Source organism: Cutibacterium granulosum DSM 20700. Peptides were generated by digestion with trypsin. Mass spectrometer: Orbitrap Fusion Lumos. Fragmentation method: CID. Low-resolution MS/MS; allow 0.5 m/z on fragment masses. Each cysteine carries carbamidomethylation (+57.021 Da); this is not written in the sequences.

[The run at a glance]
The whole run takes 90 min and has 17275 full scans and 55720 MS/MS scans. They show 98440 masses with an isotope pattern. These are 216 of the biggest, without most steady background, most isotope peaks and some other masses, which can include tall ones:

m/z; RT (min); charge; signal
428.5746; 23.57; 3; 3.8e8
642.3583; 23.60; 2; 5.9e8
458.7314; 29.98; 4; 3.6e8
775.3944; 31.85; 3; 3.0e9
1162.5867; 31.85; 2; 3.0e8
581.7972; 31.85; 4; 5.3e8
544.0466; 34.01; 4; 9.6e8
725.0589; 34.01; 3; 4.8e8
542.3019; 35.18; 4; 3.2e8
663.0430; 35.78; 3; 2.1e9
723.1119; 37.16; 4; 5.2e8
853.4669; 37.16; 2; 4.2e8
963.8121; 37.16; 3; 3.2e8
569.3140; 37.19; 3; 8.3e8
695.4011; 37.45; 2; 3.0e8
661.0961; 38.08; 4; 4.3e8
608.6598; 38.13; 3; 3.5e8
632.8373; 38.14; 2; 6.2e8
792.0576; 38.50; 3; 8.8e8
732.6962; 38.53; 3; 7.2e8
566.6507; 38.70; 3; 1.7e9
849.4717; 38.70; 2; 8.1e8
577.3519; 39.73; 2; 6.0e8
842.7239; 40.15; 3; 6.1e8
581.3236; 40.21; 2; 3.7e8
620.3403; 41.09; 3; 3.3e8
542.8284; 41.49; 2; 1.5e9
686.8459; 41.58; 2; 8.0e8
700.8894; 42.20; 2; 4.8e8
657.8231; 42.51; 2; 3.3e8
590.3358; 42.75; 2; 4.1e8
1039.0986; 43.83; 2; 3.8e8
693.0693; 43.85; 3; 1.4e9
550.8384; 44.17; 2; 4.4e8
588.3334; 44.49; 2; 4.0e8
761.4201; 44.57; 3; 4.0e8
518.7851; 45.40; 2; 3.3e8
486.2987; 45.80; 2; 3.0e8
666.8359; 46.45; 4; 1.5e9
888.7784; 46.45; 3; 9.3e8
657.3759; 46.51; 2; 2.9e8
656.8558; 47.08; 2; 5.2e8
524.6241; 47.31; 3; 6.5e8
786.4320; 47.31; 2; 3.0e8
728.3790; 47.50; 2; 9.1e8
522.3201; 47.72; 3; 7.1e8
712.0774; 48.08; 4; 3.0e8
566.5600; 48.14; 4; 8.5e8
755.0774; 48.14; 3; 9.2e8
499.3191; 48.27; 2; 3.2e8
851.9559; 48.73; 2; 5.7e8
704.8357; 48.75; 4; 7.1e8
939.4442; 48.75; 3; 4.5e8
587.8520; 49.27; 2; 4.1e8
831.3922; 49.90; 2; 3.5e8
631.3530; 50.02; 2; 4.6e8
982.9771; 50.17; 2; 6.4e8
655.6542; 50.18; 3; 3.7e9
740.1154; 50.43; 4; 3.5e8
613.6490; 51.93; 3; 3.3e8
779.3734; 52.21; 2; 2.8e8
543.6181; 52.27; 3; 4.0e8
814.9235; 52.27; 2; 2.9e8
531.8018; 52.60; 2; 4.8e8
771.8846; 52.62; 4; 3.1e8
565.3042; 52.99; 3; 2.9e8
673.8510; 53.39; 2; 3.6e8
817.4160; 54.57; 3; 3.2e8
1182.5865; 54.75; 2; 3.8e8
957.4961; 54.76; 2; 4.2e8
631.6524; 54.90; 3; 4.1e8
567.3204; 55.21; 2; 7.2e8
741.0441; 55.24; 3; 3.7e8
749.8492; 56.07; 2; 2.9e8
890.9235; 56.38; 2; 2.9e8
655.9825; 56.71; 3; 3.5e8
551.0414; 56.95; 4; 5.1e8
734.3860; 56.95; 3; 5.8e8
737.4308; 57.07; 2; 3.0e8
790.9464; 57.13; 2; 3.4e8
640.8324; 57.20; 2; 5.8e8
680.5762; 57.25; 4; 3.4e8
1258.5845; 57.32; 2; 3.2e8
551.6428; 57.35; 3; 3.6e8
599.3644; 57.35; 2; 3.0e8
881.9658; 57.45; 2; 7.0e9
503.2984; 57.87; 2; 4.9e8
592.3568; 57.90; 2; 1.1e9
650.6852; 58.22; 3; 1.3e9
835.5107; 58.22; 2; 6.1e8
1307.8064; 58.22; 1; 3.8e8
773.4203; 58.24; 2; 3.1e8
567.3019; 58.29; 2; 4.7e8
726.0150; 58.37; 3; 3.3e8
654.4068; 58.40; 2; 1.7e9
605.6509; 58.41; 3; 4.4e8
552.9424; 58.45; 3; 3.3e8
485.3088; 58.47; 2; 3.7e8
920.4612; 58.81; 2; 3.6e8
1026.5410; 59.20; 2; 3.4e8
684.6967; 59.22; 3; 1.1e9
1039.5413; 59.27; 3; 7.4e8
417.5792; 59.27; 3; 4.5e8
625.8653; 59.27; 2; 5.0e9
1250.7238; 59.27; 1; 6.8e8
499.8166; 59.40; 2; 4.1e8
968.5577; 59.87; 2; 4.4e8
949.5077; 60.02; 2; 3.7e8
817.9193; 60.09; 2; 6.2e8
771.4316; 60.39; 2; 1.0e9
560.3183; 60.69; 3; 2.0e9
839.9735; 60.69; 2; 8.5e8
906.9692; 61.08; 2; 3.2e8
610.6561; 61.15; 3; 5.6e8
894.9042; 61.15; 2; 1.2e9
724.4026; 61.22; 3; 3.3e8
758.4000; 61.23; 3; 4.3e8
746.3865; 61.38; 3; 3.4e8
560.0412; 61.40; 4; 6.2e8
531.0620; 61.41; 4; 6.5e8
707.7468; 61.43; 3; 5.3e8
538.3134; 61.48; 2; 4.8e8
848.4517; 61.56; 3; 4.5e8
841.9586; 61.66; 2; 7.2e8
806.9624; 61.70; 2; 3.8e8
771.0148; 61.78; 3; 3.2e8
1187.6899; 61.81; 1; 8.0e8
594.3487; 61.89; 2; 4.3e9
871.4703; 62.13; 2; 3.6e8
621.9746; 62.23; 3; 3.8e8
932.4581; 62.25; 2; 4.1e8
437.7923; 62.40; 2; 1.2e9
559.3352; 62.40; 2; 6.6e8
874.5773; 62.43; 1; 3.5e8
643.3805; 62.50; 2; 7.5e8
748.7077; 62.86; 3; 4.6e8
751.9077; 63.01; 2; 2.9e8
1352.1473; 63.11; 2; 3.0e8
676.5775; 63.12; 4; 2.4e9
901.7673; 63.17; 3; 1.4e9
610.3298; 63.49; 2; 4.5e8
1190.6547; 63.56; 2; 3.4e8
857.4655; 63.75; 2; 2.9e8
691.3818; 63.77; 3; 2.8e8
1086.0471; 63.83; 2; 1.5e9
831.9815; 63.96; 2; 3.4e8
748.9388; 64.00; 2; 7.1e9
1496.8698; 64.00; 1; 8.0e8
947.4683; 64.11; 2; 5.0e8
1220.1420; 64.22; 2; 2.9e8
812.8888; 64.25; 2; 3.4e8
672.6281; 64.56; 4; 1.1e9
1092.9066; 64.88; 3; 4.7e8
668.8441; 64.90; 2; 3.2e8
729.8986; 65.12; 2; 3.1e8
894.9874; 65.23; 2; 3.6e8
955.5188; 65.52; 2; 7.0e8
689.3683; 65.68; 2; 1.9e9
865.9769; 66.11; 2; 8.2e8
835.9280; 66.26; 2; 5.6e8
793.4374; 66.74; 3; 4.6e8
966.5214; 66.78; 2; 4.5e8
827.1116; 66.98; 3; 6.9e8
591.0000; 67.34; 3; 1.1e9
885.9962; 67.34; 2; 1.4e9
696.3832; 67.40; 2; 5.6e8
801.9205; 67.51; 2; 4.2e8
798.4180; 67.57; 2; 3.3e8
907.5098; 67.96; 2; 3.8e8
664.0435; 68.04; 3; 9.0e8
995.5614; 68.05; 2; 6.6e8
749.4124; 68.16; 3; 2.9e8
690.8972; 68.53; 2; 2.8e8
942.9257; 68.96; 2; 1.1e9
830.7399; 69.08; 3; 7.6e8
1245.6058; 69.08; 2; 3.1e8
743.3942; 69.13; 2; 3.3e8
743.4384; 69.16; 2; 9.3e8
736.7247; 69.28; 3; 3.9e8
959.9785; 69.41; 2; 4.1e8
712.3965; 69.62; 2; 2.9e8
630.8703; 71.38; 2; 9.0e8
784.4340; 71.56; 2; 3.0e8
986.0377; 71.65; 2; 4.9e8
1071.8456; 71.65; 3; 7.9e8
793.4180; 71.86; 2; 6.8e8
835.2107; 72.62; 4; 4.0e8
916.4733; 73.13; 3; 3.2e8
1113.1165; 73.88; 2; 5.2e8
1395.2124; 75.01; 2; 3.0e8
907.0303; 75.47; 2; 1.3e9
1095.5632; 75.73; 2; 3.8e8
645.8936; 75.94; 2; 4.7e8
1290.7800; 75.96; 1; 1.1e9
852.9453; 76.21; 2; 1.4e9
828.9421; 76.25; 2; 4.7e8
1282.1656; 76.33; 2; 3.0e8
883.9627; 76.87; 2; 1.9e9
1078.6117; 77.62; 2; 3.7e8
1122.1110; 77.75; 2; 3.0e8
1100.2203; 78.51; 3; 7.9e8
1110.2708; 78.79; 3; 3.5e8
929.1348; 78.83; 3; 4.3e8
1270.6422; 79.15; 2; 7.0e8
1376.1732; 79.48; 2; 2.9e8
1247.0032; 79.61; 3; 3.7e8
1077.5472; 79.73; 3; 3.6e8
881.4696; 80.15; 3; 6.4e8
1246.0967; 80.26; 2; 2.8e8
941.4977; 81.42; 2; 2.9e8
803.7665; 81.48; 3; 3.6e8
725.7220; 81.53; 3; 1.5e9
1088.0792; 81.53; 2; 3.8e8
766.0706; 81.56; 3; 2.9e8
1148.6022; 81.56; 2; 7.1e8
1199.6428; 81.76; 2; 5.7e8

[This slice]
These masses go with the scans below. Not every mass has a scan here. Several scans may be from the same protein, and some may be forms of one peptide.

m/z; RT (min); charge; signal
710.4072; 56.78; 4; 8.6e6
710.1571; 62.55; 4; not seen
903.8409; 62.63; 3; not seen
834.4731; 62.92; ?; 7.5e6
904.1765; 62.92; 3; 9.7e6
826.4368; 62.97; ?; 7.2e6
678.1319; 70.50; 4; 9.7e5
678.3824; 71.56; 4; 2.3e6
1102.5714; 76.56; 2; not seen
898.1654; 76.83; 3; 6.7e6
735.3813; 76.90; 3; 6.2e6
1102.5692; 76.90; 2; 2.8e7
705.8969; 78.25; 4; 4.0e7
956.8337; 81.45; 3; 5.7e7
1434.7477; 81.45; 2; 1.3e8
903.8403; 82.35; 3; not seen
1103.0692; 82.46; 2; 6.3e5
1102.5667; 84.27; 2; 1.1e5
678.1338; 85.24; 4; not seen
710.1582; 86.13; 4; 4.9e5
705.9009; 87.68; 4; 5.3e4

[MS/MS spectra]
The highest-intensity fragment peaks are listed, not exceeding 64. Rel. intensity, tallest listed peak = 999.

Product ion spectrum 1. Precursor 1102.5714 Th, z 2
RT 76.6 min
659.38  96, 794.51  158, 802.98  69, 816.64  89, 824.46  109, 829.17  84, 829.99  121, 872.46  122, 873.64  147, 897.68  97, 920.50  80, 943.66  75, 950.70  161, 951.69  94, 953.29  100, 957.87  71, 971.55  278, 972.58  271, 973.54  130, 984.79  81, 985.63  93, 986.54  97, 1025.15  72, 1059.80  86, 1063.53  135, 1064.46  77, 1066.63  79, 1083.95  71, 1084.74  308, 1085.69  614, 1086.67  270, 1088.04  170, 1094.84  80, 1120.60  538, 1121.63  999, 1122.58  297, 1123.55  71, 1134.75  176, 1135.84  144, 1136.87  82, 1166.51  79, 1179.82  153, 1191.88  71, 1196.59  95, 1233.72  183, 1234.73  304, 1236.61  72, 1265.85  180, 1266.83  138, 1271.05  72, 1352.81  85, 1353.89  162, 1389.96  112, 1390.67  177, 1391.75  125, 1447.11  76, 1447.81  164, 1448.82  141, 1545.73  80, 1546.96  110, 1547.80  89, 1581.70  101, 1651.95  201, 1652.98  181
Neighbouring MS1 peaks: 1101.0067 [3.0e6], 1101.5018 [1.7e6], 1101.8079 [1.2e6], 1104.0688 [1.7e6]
Proposed peptide: SDIMIVVGGVIPTQDFDELR
Reliability: highly likely
Lower-ranked matches: -
From: methylmalonyl-CoA mutase (H641_07687, U1GFN7)
Labelled peaks: y9 (1120.60) | b11 (1084.74) | b10 (971.55) | y10 (1233.72) | y6 (794.51) | b9 (872.46) | b6 (659.38) | b11-H2O (1066.63) | a10 (943.66)

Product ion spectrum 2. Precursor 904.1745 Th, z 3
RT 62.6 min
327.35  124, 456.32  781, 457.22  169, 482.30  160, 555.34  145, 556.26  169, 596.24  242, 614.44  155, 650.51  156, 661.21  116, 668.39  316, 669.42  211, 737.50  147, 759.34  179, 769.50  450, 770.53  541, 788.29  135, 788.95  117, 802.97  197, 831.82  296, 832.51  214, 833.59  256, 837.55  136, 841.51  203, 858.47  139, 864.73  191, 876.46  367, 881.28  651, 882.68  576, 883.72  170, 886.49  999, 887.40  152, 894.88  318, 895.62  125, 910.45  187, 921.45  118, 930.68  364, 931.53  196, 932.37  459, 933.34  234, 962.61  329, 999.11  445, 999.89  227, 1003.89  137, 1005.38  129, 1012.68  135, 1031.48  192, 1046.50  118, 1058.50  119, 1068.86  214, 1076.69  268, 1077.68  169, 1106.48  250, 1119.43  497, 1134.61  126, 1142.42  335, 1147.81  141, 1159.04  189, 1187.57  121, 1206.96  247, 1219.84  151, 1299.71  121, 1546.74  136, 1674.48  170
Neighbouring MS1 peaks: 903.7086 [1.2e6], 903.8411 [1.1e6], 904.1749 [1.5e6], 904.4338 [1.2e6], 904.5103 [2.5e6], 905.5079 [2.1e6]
Proposed peptide: QAVEADVHVVGVSSLAAGHLTLVPALR selected as M+1
Reliability: highly likely
Lower-ranked matches: -
From: methylmalonyl-CoA mutase (H641_07687, U1GFN7)
Labelled peaks: y4 (456.32) | y18 2+ (881.28) | y8 (882.68) | y7 (769.50) | y20 2+ (999.11) | y19 2+ (930.68) | y6 (668.39) | y17 2+ or y25-H2O 3+ (831.82) | y10 (1076.69) | y22 2+ (1106.48) | b6-H2O (596.24) | b8-H2O (832.51) | y16 2+ (802.97) | b10-NH3 (1031.48) | y8 M+1 (883.72) | y4 M+1 (457.22) | y10 M+1 (1077.68) | b5-NH3 (482.30) | y6-H2O (650.51) | b6 (614.44) | b15-H2O 2+ (737.50) | y5 (555.34) | y11 (1147.81) | b21-H2O 2+ (1012.68) | b12-NH3 (1187.57)

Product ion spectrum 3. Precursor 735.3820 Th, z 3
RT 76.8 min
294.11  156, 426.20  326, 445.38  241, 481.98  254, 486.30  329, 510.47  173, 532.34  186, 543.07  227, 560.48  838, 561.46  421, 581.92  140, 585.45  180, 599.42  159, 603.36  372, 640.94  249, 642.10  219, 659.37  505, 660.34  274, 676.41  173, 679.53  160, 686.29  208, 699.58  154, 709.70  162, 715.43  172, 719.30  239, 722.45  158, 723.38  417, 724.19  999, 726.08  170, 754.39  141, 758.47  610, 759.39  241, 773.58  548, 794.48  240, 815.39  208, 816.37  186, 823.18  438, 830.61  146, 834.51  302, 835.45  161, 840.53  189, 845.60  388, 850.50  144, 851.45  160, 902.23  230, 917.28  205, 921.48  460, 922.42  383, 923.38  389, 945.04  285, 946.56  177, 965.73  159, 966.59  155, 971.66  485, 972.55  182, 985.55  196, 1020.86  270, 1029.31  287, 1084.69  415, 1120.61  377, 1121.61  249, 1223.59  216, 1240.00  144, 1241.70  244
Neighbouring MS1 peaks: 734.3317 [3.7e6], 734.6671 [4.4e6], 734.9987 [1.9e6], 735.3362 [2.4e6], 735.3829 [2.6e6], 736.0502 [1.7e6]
The same neutral mass as scan 1, at another charge and at about the same time. Shared peaks include scan 1's b6, b10, b11, y6 and y9.
Proposed peptide: SDIMIVVGGVIPTQDFDELR
Reliability: almost certain
Lower-ranked matches: -
From: methylmalonyl-CoA mutase (H641_07687, U1GFN7)
Labelled peaks: y13 2+ (724.19) | b5 (560.48) | b7 (758.47) | y14 2+ (773.58) | b6 (659.37) | b10 (971.66) | y15 2+ (823.18) | b11 (1084.69) | y9 (1120.61) | b10 2+ (486.30) | y17 2+ (945.04) | b6 M+1 (660.34) | y9 M+1 (1121.61) | b7 M+1 (759.39) | y6 (794.48) | b11 2+ (543.07) | b8 (815.39) | y4 (532.34) | b10 M+1 (972.55) | y5 (679.53)

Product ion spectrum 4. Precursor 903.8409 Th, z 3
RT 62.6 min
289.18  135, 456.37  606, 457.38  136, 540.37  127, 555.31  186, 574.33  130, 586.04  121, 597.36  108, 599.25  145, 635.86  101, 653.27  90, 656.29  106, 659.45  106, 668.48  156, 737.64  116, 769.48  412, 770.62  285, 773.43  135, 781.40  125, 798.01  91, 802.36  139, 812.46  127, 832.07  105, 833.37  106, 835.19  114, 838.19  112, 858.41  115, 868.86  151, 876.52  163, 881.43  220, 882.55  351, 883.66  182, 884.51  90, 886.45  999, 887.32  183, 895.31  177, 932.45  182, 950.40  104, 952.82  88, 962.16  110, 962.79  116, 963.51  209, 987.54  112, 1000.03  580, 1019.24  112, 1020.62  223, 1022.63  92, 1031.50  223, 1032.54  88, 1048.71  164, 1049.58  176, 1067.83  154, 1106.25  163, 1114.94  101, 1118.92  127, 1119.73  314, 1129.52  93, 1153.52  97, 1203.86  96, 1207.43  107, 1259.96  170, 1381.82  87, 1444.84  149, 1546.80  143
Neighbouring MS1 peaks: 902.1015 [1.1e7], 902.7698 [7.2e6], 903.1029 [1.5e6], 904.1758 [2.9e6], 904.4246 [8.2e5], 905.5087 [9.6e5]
Proposed peptide: QAVEADVHVVGVSSLAAGHLTLVPALR
Reliability: highly likely
Lower-ranked matches: -
From: methylmalonyl-CoA mutase (H641_07687, U1GFN7)
Labelled peaks: y4 (456.37) | y7 (769.48) | y8 (882.55) | b10-NH3 (1031.50) | y5 (555.31) | b9-NH3 (932.45) | y8 M+1 (883.66) | y21 2+ (1048.71) | y22 2+ (1106.25) | y6 (668.48) | y4 M+1 (457.38) | y11 2+ (574.33) | b20-H2O 2+ (962.16) | b8-NH3 (833.37) | b10-NH3 M+1 (1032.54)

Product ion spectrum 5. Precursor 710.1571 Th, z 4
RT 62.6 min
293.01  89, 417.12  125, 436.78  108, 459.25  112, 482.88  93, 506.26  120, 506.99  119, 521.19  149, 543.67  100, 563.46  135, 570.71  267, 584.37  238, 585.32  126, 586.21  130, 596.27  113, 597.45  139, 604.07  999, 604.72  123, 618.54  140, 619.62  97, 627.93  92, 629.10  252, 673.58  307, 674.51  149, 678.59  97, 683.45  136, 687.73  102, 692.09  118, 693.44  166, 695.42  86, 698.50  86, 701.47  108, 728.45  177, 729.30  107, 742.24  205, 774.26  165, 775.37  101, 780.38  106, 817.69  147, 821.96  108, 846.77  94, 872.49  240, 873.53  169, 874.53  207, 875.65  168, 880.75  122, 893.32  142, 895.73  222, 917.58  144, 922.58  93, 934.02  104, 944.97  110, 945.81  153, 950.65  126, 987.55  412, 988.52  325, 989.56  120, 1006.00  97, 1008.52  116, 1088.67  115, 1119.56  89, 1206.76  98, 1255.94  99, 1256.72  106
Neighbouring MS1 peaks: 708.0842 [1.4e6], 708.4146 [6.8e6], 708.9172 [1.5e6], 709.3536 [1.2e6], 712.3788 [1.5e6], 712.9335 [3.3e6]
Proposed peptide: QAVEADVHVVGVSSLAAGHLTLVPALRK
Reliability: highly likely
Lower-ranked matches: -
From: methylmalonyl-CoA mutase (H641_07687, U1GFN7)
Labelled peaks: y5 (584.37) | y18 2+ (895.73) | y15 2+ (774.26) | y16 2+ or b17 2+ (817.69) | y6 (683.45) | b6-H2O (596.27) | y19 2+ (944.97) | b7-H2O (695.42)

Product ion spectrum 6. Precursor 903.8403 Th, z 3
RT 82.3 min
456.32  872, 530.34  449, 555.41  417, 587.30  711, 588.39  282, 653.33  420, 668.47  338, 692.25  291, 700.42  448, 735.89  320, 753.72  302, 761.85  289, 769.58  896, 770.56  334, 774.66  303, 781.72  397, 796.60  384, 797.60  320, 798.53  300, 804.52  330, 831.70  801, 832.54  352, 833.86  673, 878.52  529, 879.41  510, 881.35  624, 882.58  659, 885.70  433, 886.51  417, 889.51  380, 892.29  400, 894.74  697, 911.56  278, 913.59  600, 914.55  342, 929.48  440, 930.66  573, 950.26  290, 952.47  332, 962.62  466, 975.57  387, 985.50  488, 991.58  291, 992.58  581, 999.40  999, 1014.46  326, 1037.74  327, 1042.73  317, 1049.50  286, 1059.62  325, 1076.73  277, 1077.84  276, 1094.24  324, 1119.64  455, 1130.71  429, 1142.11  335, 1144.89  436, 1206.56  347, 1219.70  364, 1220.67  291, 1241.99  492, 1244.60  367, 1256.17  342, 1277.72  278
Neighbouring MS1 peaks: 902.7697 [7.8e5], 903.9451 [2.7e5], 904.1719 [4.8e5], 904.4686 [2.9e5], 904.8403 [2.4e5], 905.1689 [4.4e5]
The same precursor as scan 4, but 20 min later. Recurring here: that scan's y4, y5, y6, y7 and y8.
Proposed peptide: QAVEADVHVVGVSSLAAGHLTLVPALR
Reliability: almost certain
Lower-ranked matches: -
From: methylmalonyl-CoA mutase (H641_07687, U1GFN7)
Labelled peaks: y20 2+ (999.40) | y7 (769.58) | y4 (456.32) | y17 2+ (831.70) | y8 (882.58) | y18 2+ (881.35) | y19 2+ (930.66) | y5 (555.41) | y24 2+ (1206.56) | y25 2+ (1256.17) | y6 (668.47) | y23 2+ (1142.11) | y7 M+1 (770.56) | y15 2+ (753.72) | y23 3+ (761.85) | y10 (1076.73)

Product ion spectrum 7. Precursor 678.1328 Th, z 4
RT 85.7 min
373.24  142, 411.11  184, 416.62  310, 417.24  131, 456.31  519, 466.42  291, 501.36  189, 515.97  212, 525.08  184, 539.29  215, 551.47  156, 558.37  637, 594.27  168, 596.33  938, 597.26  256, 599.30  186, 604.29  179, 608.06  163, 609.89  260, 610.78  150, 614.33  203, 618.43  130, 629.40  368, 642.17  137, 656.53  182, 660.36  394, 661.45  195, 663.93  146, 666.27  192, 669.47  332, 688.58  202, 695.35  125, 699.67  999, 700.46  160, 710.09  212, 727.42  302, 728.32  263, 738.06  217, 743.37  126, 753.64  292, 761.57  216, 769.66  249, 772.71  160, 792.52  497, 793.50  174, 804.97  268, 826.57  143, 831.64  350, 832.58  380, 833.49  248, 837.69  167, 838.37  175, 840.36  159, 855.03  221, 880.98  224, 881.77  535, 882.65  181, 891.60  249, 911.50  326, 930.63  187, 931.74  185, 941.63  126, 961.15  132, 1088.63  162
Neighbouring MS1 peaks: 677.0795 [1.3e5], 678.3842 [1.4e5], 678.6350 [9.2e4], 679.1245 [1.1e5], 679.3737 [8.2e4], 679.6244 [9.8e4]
The same neutral mass as scan 6, in a different charge state, but 3 min later. Shared peaks include scan 6's y4, y7, y15 2+, y17 2+, y18 2+ and y19 2+.
Proposed peptide: QAVEADVHVVGVSSLAAGHLTLVPALR
Reliability: almost certain
Lower-ranked matches: -
From: methylmalonyl-CoA mutase (H641_07687, U1GFN7)
Labelled peaks: y21 3+ (699.67) | b6-H2O (596.33) | y4 (456.31) | y17 2+ (831.64) | y15 2+ (753.64) | b6-H2O M+1 (597.26) | y7 (769.66) | y18 2+ (880.98) | y14 2+ (710.09) | b6 (614.33) | y19 2+ (930.63) | b7-H2O (695.35)

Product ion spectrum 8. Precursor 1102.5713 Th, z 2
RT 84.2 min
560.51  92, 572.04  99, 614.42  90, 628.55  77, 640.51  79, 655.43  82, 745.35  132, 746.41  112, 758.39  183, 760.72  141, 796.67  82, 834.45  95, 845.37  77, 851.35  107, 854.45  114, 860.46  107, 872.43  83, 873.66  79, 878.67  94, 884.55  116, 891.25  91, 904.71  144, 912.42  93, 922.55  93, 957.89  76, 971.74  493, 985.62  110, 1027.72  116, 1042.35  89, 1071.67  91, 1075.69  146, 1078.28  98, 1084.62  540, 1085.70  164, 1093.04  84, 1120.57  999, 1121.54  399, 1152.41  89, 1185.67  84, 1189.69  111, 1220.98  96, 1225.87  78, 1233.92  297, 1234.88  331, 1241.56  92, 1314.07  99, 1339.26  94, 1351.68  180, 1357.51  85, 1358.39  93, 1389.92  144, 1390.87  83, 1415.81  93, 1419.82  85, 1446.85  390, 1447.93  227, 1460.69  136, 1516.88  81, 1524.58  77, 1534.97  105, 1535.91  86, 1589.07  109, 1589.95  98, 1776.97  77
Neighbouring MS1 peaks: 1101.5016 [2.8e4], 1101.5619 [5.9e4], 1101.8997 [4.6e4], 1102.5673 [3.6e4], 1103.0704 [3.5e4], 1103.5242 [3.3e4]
The same precursor as scan 1, but 8 min later. The peaks in common include that scan's b9, b10, b11, y9 and y10.
Proposed peptide: SDIMIVVGGVIPTQDFDELR
Reliability: highly likely
Lower-ranked matches: -
From: methylmalonyl-CoA mutase (H641_07687, U1GFN7)
Labelled peaks: y9 (1120.57) | b11 (1084.62) | b10 (971.74) | y9 M+1 (1121.54) | y13 (1446.85) | y10 (1233.92) | y13 M+1 (1447.93) | b7 (758.39) | b11 M+1 (1085.70) | y12 (1389.92) | b9-H2O (854.45) | y7 (922.55) | b5 (560.51) | y12 M+1 (1390.87) | b9 (872.43)

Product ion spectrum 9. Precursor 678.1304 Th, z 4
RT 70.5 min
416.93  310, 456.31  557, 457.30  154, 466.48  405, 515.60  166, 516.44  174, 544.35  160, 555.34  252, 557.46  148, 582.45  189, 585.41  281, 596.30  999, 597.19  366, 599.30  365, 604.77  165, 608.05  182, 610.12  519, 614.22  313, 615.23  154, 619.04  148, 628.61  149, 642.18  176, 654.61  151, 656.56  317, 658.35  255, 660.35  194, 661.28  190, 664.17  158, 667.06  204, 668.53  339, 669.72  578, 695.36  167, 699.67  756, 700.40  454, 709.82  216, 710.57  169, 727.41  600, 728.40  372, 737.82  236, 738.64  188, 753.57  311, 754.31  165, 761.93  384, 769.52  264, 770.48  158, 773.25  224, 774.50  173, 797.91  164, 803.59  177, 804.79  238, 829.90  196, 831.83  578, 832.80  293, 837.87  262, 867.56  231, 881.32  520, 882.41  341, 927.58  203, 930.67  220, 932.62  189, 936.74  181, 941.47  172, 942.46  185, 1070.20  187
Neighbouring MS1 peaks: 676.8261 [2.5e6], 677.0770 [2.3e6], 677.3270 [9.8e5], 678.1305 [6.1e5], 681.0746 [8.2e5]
The same neutral mass as scan 6, in a different charge state, but 12 min earlier. The peaks in common include scan 6's y4, y5, y6, y7, y15 2+, y17 2+, y18 2+ and y19 2+.
Proposed peptide: QAVEADVHVVGVSSLAAGHLTLVPALR
Reliability: almost certain
Lower-ranked matches: -
From: methylmalonyl-CoA mutase (H641_07687, U1GFN7)
Labelled peaks: b6-H2O (596.30) | y21 3+ (699.67) | y17 2+ (831.83) | y4 (456.31) | y18 2+ (881.32) | b19 3+ or y12 2+ (610.12) | b6-H2O M+1 (597.19) | y6 (668.53) | b6 (614.22) | y15 2+ (753.57) | y7 (769.52) | y5 (555.34) | y19 2+ (930.67) | b7-H2O (695.36) | y7 M+1 (770.48) | y4 M+1 (457.30) | b6 M+1 (615.23)

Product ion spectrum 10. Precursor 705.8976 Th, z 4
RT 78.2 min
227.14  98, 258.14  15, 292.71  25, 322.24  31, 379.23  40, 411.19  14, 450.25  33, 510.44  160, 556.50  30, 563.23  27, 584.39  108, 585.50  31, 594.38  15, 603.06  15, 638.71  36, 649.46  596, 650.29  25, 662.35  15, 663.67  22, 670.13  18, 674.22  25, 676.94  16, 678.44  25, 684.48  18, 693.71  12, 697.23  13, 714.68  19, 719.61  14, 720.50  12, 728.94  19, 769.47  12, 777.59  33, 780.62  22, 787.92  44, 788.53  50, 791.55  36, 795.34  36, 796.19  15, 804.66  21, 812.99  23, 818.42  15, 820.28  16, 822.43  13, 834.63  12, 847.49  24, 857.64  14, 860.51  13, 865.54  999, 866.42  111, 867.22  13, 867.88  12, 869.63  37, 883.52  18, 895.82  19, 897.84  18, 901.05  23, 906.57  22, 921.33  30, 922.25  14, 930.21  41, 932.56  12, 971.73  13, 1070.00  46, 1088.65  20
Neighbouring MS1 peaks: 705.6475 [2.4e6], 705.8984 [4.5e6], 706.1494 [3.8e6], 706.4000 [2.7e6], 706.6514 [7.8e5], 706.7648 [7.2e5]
Proposed peptide: [Gln->pyro-Glu]-QAVEADVHVVGVSSLAAGHLTLVPALRK
Reliability: highly likely
Lower-ranked matches: -
From: methylmalonyl-CoA mutase (H641_07687, U1GFN7)
Labelled peaks: y15-H2O 3+ (510.44) | y5 (584.39) | y5 M+1 (585.50) | y5 2+ (292.71) | b7-H2O (678.44) | y23 3+ (780.62) | b11 (1088.65)

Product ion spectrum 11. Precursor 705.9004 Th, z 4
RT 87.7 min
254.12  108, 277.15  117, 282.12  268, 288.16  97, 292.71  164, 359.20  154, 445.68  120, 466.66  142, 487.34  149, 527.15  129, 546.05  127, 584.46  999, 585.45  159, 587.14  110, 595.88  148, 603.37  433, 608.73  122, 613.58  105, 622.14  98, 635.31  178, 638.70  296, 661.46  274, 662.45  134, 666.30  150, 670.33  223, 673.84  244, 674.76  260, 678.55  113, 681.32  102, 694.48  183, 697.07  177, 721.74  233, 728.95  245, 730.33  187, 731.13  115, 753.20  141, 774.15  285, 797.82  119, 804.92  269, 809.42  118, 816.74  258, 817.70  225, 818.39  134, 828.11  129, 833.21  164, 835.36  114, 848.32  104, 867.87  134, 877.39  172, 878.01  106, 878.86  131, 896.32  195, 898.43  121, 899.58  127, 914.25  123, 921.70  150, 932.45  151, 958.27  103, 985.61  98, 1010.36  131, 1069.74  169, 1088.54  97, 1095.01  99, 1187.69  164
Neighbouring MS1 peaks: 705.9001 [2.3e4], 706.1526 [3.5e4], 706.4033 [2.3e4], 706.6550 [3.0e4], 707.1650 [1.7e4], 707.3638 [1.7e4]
Proposed peptide: [Gln->pyro-Glu]-QAVEADVHVVGVSSLAAGHLTLVPALRK
Reliability: almost certain
Lower-ranked matches: -
From: methylmalonyl-CoA mutase (H641_07687, U1GFN7)
Labelled peaks: y5 (584.46) | y11 2+ (603.37) | y15 2+ (774.15) | b3 (282.12) | b22 2+ (1069.74) | b8 (833.21) | b12 (1187.69) | y5 M+1 (585.45) | b9 (932.45) | y4 (487.34) | a3 (254.12) | b14 2+ (681.32) | b11 (1088.54)

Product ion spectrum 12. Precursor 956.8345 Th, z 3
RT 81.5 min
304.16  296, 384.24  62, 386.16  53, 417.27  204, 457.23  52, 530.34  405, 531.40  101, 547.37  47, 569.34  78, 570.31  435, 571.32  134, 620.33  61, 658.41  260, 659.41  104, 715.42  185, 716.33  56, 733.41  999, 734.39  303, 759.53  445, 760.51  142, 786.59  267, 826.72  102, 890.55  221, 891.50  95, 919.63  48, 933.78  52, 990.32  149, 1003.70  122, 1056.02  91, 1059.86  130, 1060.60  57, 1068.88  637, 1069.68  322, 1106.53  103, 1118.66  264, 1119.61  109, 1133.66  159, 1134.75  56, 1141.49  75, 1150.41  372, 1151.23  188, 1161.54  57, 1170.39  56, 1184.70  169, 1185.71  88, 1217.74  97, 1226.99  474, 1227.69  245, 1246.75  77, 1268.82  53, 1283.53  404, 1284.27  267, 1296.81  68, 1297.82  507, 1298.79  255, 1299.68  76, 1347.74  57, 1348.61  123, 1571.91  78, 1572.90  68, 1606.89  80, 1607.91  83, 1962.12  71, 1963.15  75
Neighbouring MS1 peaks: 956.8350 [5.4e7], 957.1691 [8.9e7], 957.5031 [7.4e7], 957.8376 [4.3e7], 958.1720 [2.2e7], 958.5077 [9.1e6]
Proposed peptide: ADGAAAIYPPGTVIPDAAVDLMTQLLER
Reliability: almost certain
Lower-ranked matches: -
From: methylmalonyl-CoA mutase (H641_07687, U1GFN7)
Labelled peaks: b8 (733.41) | y20 2+ (1068.88) | b14 (1297.82) | b25 2+ (1226.99) | y6 (759.53) | b7 (570.31) | y4 (530.34) | b26 2+ (1283.53) | y21 2+ (1150.41) | b8 M+1 (734.39) | y2 (304.16) | y14 2+ (786.59) | y9 (1118.66) | y5 (658.41) | b14 M+1 (1298.79) | y7 (890.55) | y3 (417.27) | b8-H2O (715.42) | b13 (1184.70) | b21 2+ (990.32) | y6 M+1 (760.51) | b7 M+1 (571.32) | y20-H2O 2+ (1059.86) | y8 (1003.70) | y9 M+1 (1119.61) | y5 M+1 (659.41) | b23 2+ (1106.53) | b18 2+ (826.72) | y4 M+1 (531.40) | y10 (1217.74) | y7 M+1 (891.50) | b22 2+ (1056.02) | b13 M+1 (1185.71) | y14 (1571.91) | y14 M+1 (1572.90) | b27 2+ (1347.74) | b24 2+ (1170.39) | b8-H2O M+1 (716.33) | b5 (386.16) | y24-H2O 2+ (1268.82) | b6 (457.23) | b20 2+ (933.78)

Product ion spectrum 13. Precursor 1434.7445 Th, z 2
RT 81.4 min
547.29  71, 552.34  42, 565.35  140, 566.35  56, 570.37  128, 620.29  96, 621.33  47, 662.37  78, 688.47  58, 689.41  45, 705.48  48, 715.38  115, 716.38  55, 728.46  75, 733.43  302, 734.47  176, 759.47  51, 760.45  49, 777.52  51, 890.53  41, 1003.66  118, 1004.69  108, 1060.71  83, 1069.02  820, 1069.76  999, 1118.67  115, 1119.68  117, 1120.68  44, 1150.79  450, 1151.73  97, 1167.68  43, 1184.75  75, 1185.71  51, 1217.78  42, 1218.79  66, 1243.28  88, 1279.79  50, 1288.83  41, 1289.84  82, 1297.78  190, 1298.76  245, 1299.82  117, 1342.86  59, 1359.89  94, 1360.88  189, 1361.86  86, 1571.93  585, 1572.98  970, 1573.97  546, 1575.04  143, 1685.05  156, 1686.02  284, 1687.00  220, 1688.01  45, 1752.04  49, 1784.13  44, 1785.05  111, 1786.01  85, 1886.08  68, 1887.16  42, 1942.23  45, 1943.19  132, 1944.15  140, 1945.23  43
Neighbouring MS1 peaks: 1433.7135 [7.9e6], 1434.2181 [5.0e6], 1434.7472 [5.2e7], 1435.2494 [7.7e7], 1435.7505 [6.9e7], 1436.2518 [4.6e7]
The same neutral mass as scan 12, in a different charge state and at about the same time. The peaks in common include scan 12's b14, y6, y7, y8, y9, y10, y14 and y20 2+.
Proposed peptide: ADGAAAIYPPGTVIPDAAVDLMTQLLER
Reliability: highly likely
Lower-ranked matches: -
From: methylmalonyl-CoA mutase (H641_07687, U1GFN7)
Labelled peaks: y20 2+ (1069.02) | y14 (1571.93) | b8 (733.43) | b14 (1297.78) | b8 M+1 (734.47) | y15 (1685.05) | b7 (570.37) | y8 (1003.66) | b8-H2O (715.38) | y9 (1118.67) | y12 (1359.89) | b13 (1184.75) | y12-NH3 (1342.86) | b13 M+1 (1185.71) | y14-H2O 2+ (777.52) | y6 (759.47) | b14-H2O (1279.79) | a8 (705.48) | y18 (1942.23) | y16 (1784.13) | b13-NH3 (1167.68) | y10 (1217.78) | b7-H2O (552.34) | y11 (1288.83) | y7 (890.53)

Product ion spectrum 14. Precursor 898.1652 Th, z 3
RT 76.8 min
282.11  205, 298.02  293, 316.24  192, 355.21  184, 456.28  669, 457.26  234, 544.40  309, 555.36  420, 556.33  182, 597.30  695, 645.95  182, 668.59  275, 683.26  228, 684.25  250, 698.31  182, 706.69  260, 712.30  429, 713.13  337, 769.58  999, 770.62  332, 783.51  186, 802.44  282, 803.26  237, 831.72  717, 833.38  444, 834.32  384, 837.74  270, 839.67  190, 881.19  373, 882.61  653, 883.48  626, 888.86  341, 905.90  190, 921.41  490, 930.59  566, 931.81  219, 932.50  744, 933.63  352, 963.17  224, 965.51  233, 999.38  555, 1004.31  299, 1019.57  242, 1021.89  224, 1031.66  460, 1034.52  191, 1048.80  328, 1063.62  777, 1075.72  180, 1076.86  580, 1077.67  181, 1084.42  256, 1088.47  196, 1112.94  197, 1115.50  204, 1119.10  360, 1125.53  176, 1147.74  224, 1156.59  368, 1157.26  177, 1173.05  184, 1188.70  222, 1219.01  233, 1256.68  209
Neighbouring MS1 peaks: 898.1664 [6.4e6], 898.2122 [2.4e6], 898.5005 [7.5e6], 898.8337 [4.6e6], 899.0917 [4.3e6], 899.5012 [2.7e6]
Compared with scan 9, the neutral mass is about 17.02 Da lighter. Shared peaks include scan 9's y4, y5, y6, y7, y17 2+, y18 2+ and y19 2+. Shifted by that mass: scan 9's b6 to 597.30.
Proposed peptide: [Gln->pyro-Glu]-QAVEADVHVVGVSSLAAGHLTLVPALR
Reliability: almost certain
Lower-ranked matches: -
From: methylmalonyl-CoA mutase (H641_07687, U1GFN7)
Labelled peaks: y7 (769.58) | b9 (932.50) | y17 2+ (831.72) | b6 (597.30) | y4 (456.28) | y8 (882.61) | y10 (1076.86) | y19 2+ (930.59) | y20 2+ (999.38) | b10 (1031.66) | b8 (833.38) | y5 (555.36) | y18 2+ (881.19) | b23 2+ (1119.10) | b9 M+1 (933.63) | y7 M+1 (770.62) | y21 2+ (1048.80) | b21-H2O 2+ (1004.31) | y6 (668.59) | b18 2+ or y25 3+ (837.74) | y9 (1019.57) | y4 M+1 (457.26) | y11 (1147.74) | b13-H2O (1256.68) | b3 (282.11) | b11 (1088.47) | b19 2+ (905.90) | y5 M+1 (556.33) | y10 M+1 (1077.67)

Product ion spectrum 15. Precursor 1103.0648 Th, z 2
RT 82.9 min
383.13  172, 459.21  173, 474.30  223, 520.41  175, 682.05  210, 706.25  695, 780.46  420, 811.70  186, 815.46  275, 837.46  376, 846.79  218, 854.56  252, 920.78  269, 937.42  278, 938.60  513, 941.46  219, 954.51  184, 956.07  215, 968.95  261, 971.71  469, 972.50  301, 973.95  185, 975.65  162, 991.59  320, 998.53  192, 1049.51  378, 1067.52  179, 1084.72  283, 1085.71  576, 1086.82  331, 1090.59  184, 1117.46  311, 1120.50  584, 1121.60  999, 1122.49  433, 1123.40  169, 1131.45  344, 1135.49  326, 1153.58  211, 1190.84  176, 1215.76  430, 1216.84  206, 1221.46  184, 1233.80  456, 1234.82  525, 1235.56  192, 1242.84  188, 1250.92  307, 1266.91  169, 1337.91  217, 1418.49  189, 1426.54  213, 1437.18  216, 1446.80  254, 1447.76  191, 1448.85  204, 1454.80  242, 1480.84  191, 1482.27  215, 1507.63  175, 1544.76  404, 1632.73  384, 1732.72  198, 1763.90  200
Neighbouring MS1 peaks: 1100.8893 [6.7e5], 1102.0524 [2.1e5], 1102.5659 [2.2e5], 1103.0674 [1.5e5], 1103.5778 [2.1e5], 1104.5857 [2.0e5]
Proposed peptide: SDIMIVVGGVIPTQ[Deamidated]DFDELR
Reliability: less likely
Lower-ranked matches: -
From: methylmalonyl-CoA mutase (H641_07687, U1GFN7), if the peptide is right
Labelled peaks: y9 (1121.60) | y10 (1234.82) | b10 (971.71) | y9 M+1 (1122.49) | b11 (1084.72) | b8 (815.46) | b9-H2O (854.56)

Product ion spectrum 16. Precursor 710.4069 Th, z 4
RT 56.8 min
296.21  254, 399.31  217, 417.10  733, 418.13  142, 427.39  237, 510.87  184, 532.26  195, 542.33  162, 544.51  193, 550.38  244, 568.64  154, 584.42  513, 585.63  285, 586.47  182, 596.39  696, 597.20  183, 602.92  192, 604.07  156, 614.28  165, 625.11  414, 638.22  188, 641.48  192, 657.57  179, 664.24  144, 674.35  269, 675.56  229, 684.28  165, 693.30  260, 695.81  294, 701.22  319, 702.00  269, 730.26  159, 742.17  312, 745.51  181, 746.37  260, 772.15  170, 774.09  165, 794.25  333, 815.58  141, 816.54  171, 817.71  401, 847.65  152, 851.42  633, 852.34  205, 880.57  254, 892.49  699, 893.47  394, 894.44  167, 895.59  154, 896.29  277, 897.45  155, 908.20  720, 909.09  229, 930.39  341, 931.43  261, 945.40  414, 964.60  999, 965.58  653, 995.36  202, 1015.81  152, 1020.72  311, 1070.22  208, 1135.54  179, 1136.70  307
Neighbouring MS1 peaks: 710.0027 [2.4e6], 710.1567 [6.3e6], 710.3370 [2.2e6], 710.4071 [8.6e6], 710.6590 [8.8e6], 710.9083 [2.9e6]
Proposed peptide: QAVEADVHVVGVSSLAAGHLTLVPALRK selected as M+1
Reliability: highly likely
Lower-ranked matches: -
From: methylmalonyl-CoA mutase (H641_07687, U1GFN7)
Labelled peaks: y5 (584.42) | y19 2+ (945.40) | y16 2+ or b17 2+ (817.71) | y22 3+ (742.17) | y8-NH3 or y26 3+ (880.57) | b12 2+ or y11 2+ (602.92) | b6 (614.28) | y15 2+ (774.09)

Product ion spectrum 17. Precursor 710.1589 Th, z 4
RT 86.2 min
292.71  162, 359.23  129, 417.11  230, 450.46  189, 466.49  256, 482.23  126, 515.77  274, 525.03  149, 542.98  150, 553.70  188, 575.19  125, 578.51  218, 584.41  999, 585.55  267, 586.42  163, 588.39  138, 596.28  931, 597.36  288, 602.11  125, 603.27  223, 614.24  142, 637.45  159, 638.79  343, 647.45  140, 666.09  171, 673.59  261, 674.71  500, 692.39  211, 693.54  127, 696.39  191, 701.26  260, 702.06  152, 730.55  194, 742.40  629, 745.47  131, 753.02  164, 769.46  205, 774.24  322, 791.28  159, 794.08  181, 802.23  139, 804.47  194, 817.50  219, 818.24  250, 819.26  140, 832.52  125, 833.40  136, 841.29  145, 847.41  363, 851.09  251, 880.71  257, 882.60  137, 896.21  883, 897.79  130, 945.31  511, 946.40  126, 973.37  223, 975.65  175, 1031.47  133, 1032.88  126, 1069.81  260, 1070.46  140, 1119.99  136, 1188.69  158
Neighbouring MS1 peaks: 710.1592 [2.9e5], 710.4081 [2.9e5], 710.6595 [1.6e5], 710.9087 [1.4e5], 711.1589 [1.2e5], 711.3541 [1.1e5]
Same precursor as scan 5, but 24 min later. Shared peaks include that scan's y5, y15 2+ and y19 2+.
Proposed peptide: QAVEADVHVVGVSSLAAGHLTLVPALRK
Reliability: almost certain
Lower-ranked matches: -
From: methylmalonyl-CoA mutase (H641_07687, U1GFN7)
Labelled peaks: y5 (584.41) | b6-H2O (596.28) | y22 3+ (742.40) | y19 2+ (945.31) | y25 3+ (847.41) | y12 2+ (638.79) | y15 2+ (774.24) | b6-H2O M+1 (597.36) | y5 M+1 (585.55) | y16 2+ or b17 2+ (817.50) | y14 2+ (730.55) | b7-NH3 (696.39) | y5 2+ (292.71) | b10 2+ (525.03) | b6 (614.24) | b8-NH3 (833.40) | b10-NH3 (1031.47) | b5-NH3 (482.23)

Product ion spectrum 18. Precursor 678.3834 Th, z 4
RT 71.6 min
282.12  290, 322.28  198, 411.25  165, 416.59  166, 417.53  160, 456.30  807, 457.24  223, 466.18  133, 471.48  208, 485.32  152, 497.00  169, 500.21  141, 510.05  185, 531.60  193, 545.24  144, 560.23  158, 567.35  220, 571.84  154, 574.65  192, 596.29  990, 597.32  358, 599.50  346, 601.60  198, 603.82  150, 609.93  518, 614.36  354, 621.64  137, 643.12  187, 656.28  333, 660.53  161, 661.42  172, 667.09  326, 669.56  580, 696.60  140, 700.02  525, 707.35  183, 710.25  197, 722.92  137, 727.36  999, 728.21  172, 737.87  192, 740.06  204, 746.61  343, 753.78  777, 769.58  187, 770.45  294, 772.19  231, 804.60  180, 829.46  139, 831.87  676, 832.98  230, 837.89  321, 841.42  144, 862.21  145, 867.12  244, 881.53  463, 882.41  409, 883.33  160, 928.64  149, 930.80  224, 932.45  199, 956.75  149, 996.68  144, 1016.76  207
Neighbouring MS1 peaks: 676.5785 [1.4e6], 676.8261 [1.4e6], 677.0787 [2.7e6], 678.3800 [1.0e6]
Proposed peptide: QAVEADVHVVGVSSLAAGHLTLVPALR selected as M+1
Reliability: more likely than not
Lower-ranked matches: Q[Deamidated]AVEADVHVVGVSSLAAGHLTLVPALR [less likely]
From: methylmalonyl-CoA mutase (H641_07687, U1GFN7), if the peptide is right
Labelled peaks, taking the likeliest candidate: b6-H2O (596.29) | y4 (456.30) | y15 2+ (753.78) | y17 2+ (831.87) | y12 2+ or b19 3+ (609.93) | b6-H2O M+1 (597.32) | b6 (614.36) | b15 2+ (746.61) | b3-NH3 (282.12) | y19 2+ (930.80) | y4 M+1 (457.24) | b9-NH3 (932.45) | y14 2+ (710.25) | y7 (769.58) | b4-NH3 (411.25)

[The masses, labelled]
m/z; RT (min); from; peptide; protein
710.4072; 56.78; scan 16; QAVEADVHVVGVSSLAAGHLTLVPALRK selected as M+1; methylmalonyl-CoA mutase (U1GFN7)
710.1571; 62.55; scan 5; QAVEADVHVVGVSSLAAGHLTLVPALRK; methylmalonyl-CoA mutase (U1GFN7)
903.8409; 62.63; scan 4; QAVEADVHVVGVSSLAAGHLTLVPALR; methylmalonyl-CoA mutase (U1GFN7)
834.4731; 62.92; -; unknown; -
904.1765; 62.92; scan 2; QAVEADVHVVGVSSLAAGHLTLVPALR selected as M+1; methylmalonyl-CoA mutase (U1GFN7)
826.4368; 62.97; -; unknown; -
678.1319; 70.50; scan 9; QAVEADVHVVGVSSLAAGHLTLVPALR; methylmalonyl-CoA mutase (U1GFN7)
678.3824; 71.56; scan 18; QAVEADVHVVGVSSLAAGHLTLVPALR selected as M+1 (uncertain); methylmalonyl-CoA mutase (U1GFN7), if the peptide is right
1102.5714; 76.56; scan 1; SDIMIVVGGVIPTQDFDELR; methylmalonyl-CoA mutase (U1GFN7)
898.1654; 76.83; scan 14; [Gln->pyro-Glu]-QAVEADVHVVGVSSLAAGHLTLVPALR; methylmalonyl-CoA mutase (U1GFN7)
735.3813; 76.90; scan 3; SDIMIVVGGVIPTQDFDELR; methylmalonyl-CoA mutase (U1GFN7)
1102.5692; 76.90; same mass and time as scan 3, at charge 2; SDIMIVVGGVIPTQDFDELR; methylmalonyl-CoA mutase (U1GFN7)
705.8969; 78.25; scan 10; [Gln->pyro-Glu]-QAVEADVHVVGVSSLAAGHLTLVPALRK; methylmalonyl-CoA mutase (U1GFN7)
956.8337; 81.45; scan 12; ADGAAAIYPPGTVIPDAAVDLMTQLLER; methylmalonyl-CoA mutase (U1GFN7)
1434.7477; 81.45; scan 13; ADGAAAIYPPGTVIPDAAVDLMTQLLER; methylmalonyl-CoA mutase (U1GFN7)
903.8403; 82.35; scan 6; QAVEADVHVVGVSSLAAGHLTLVPALR; methylmalonyl-CoA mutase (U1GFN7)
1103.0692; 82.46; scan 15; SDIMIVVGGVIPTQ[Deamidated]DFDELR (only a guess); methylmalonyl-CoA mutase (U1GFN7), if the peptide is right
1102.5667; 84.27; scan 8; SDIMIVVGGVIPTQDFDELR; methylmalonyl-CoA mutase (U1GFN7)
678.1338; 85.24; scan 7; QAVEADVHVVGVSSLAAGHLTLVPALR; methylmalonyl-CoA mutase (U1GFN7)
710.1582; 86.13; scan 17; QAVEADVHVVGVSSLAAGHLTLVPALRK; methylmalonyl-CoA mutase (U1GFN7)
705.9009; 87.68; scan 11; [Gln->pyro-Glu]-QAVEADVHVVGVSSLAAGHLTLVPALRK; methylmalonyl-CoA mutase (U1GFN7)

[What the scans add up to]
- Scans 1, 2, 3, 4, 5, 6, 7, 8, 9, 10, 11, 12, 13, 14, 16 and 17: 4 peptides of methylmalonyl-CoA mutase (H641_07687, U1GFN7). These scans cover residues 643-670 and 678-725 of its 729 residues. Scans 15 and 18 may belong here too.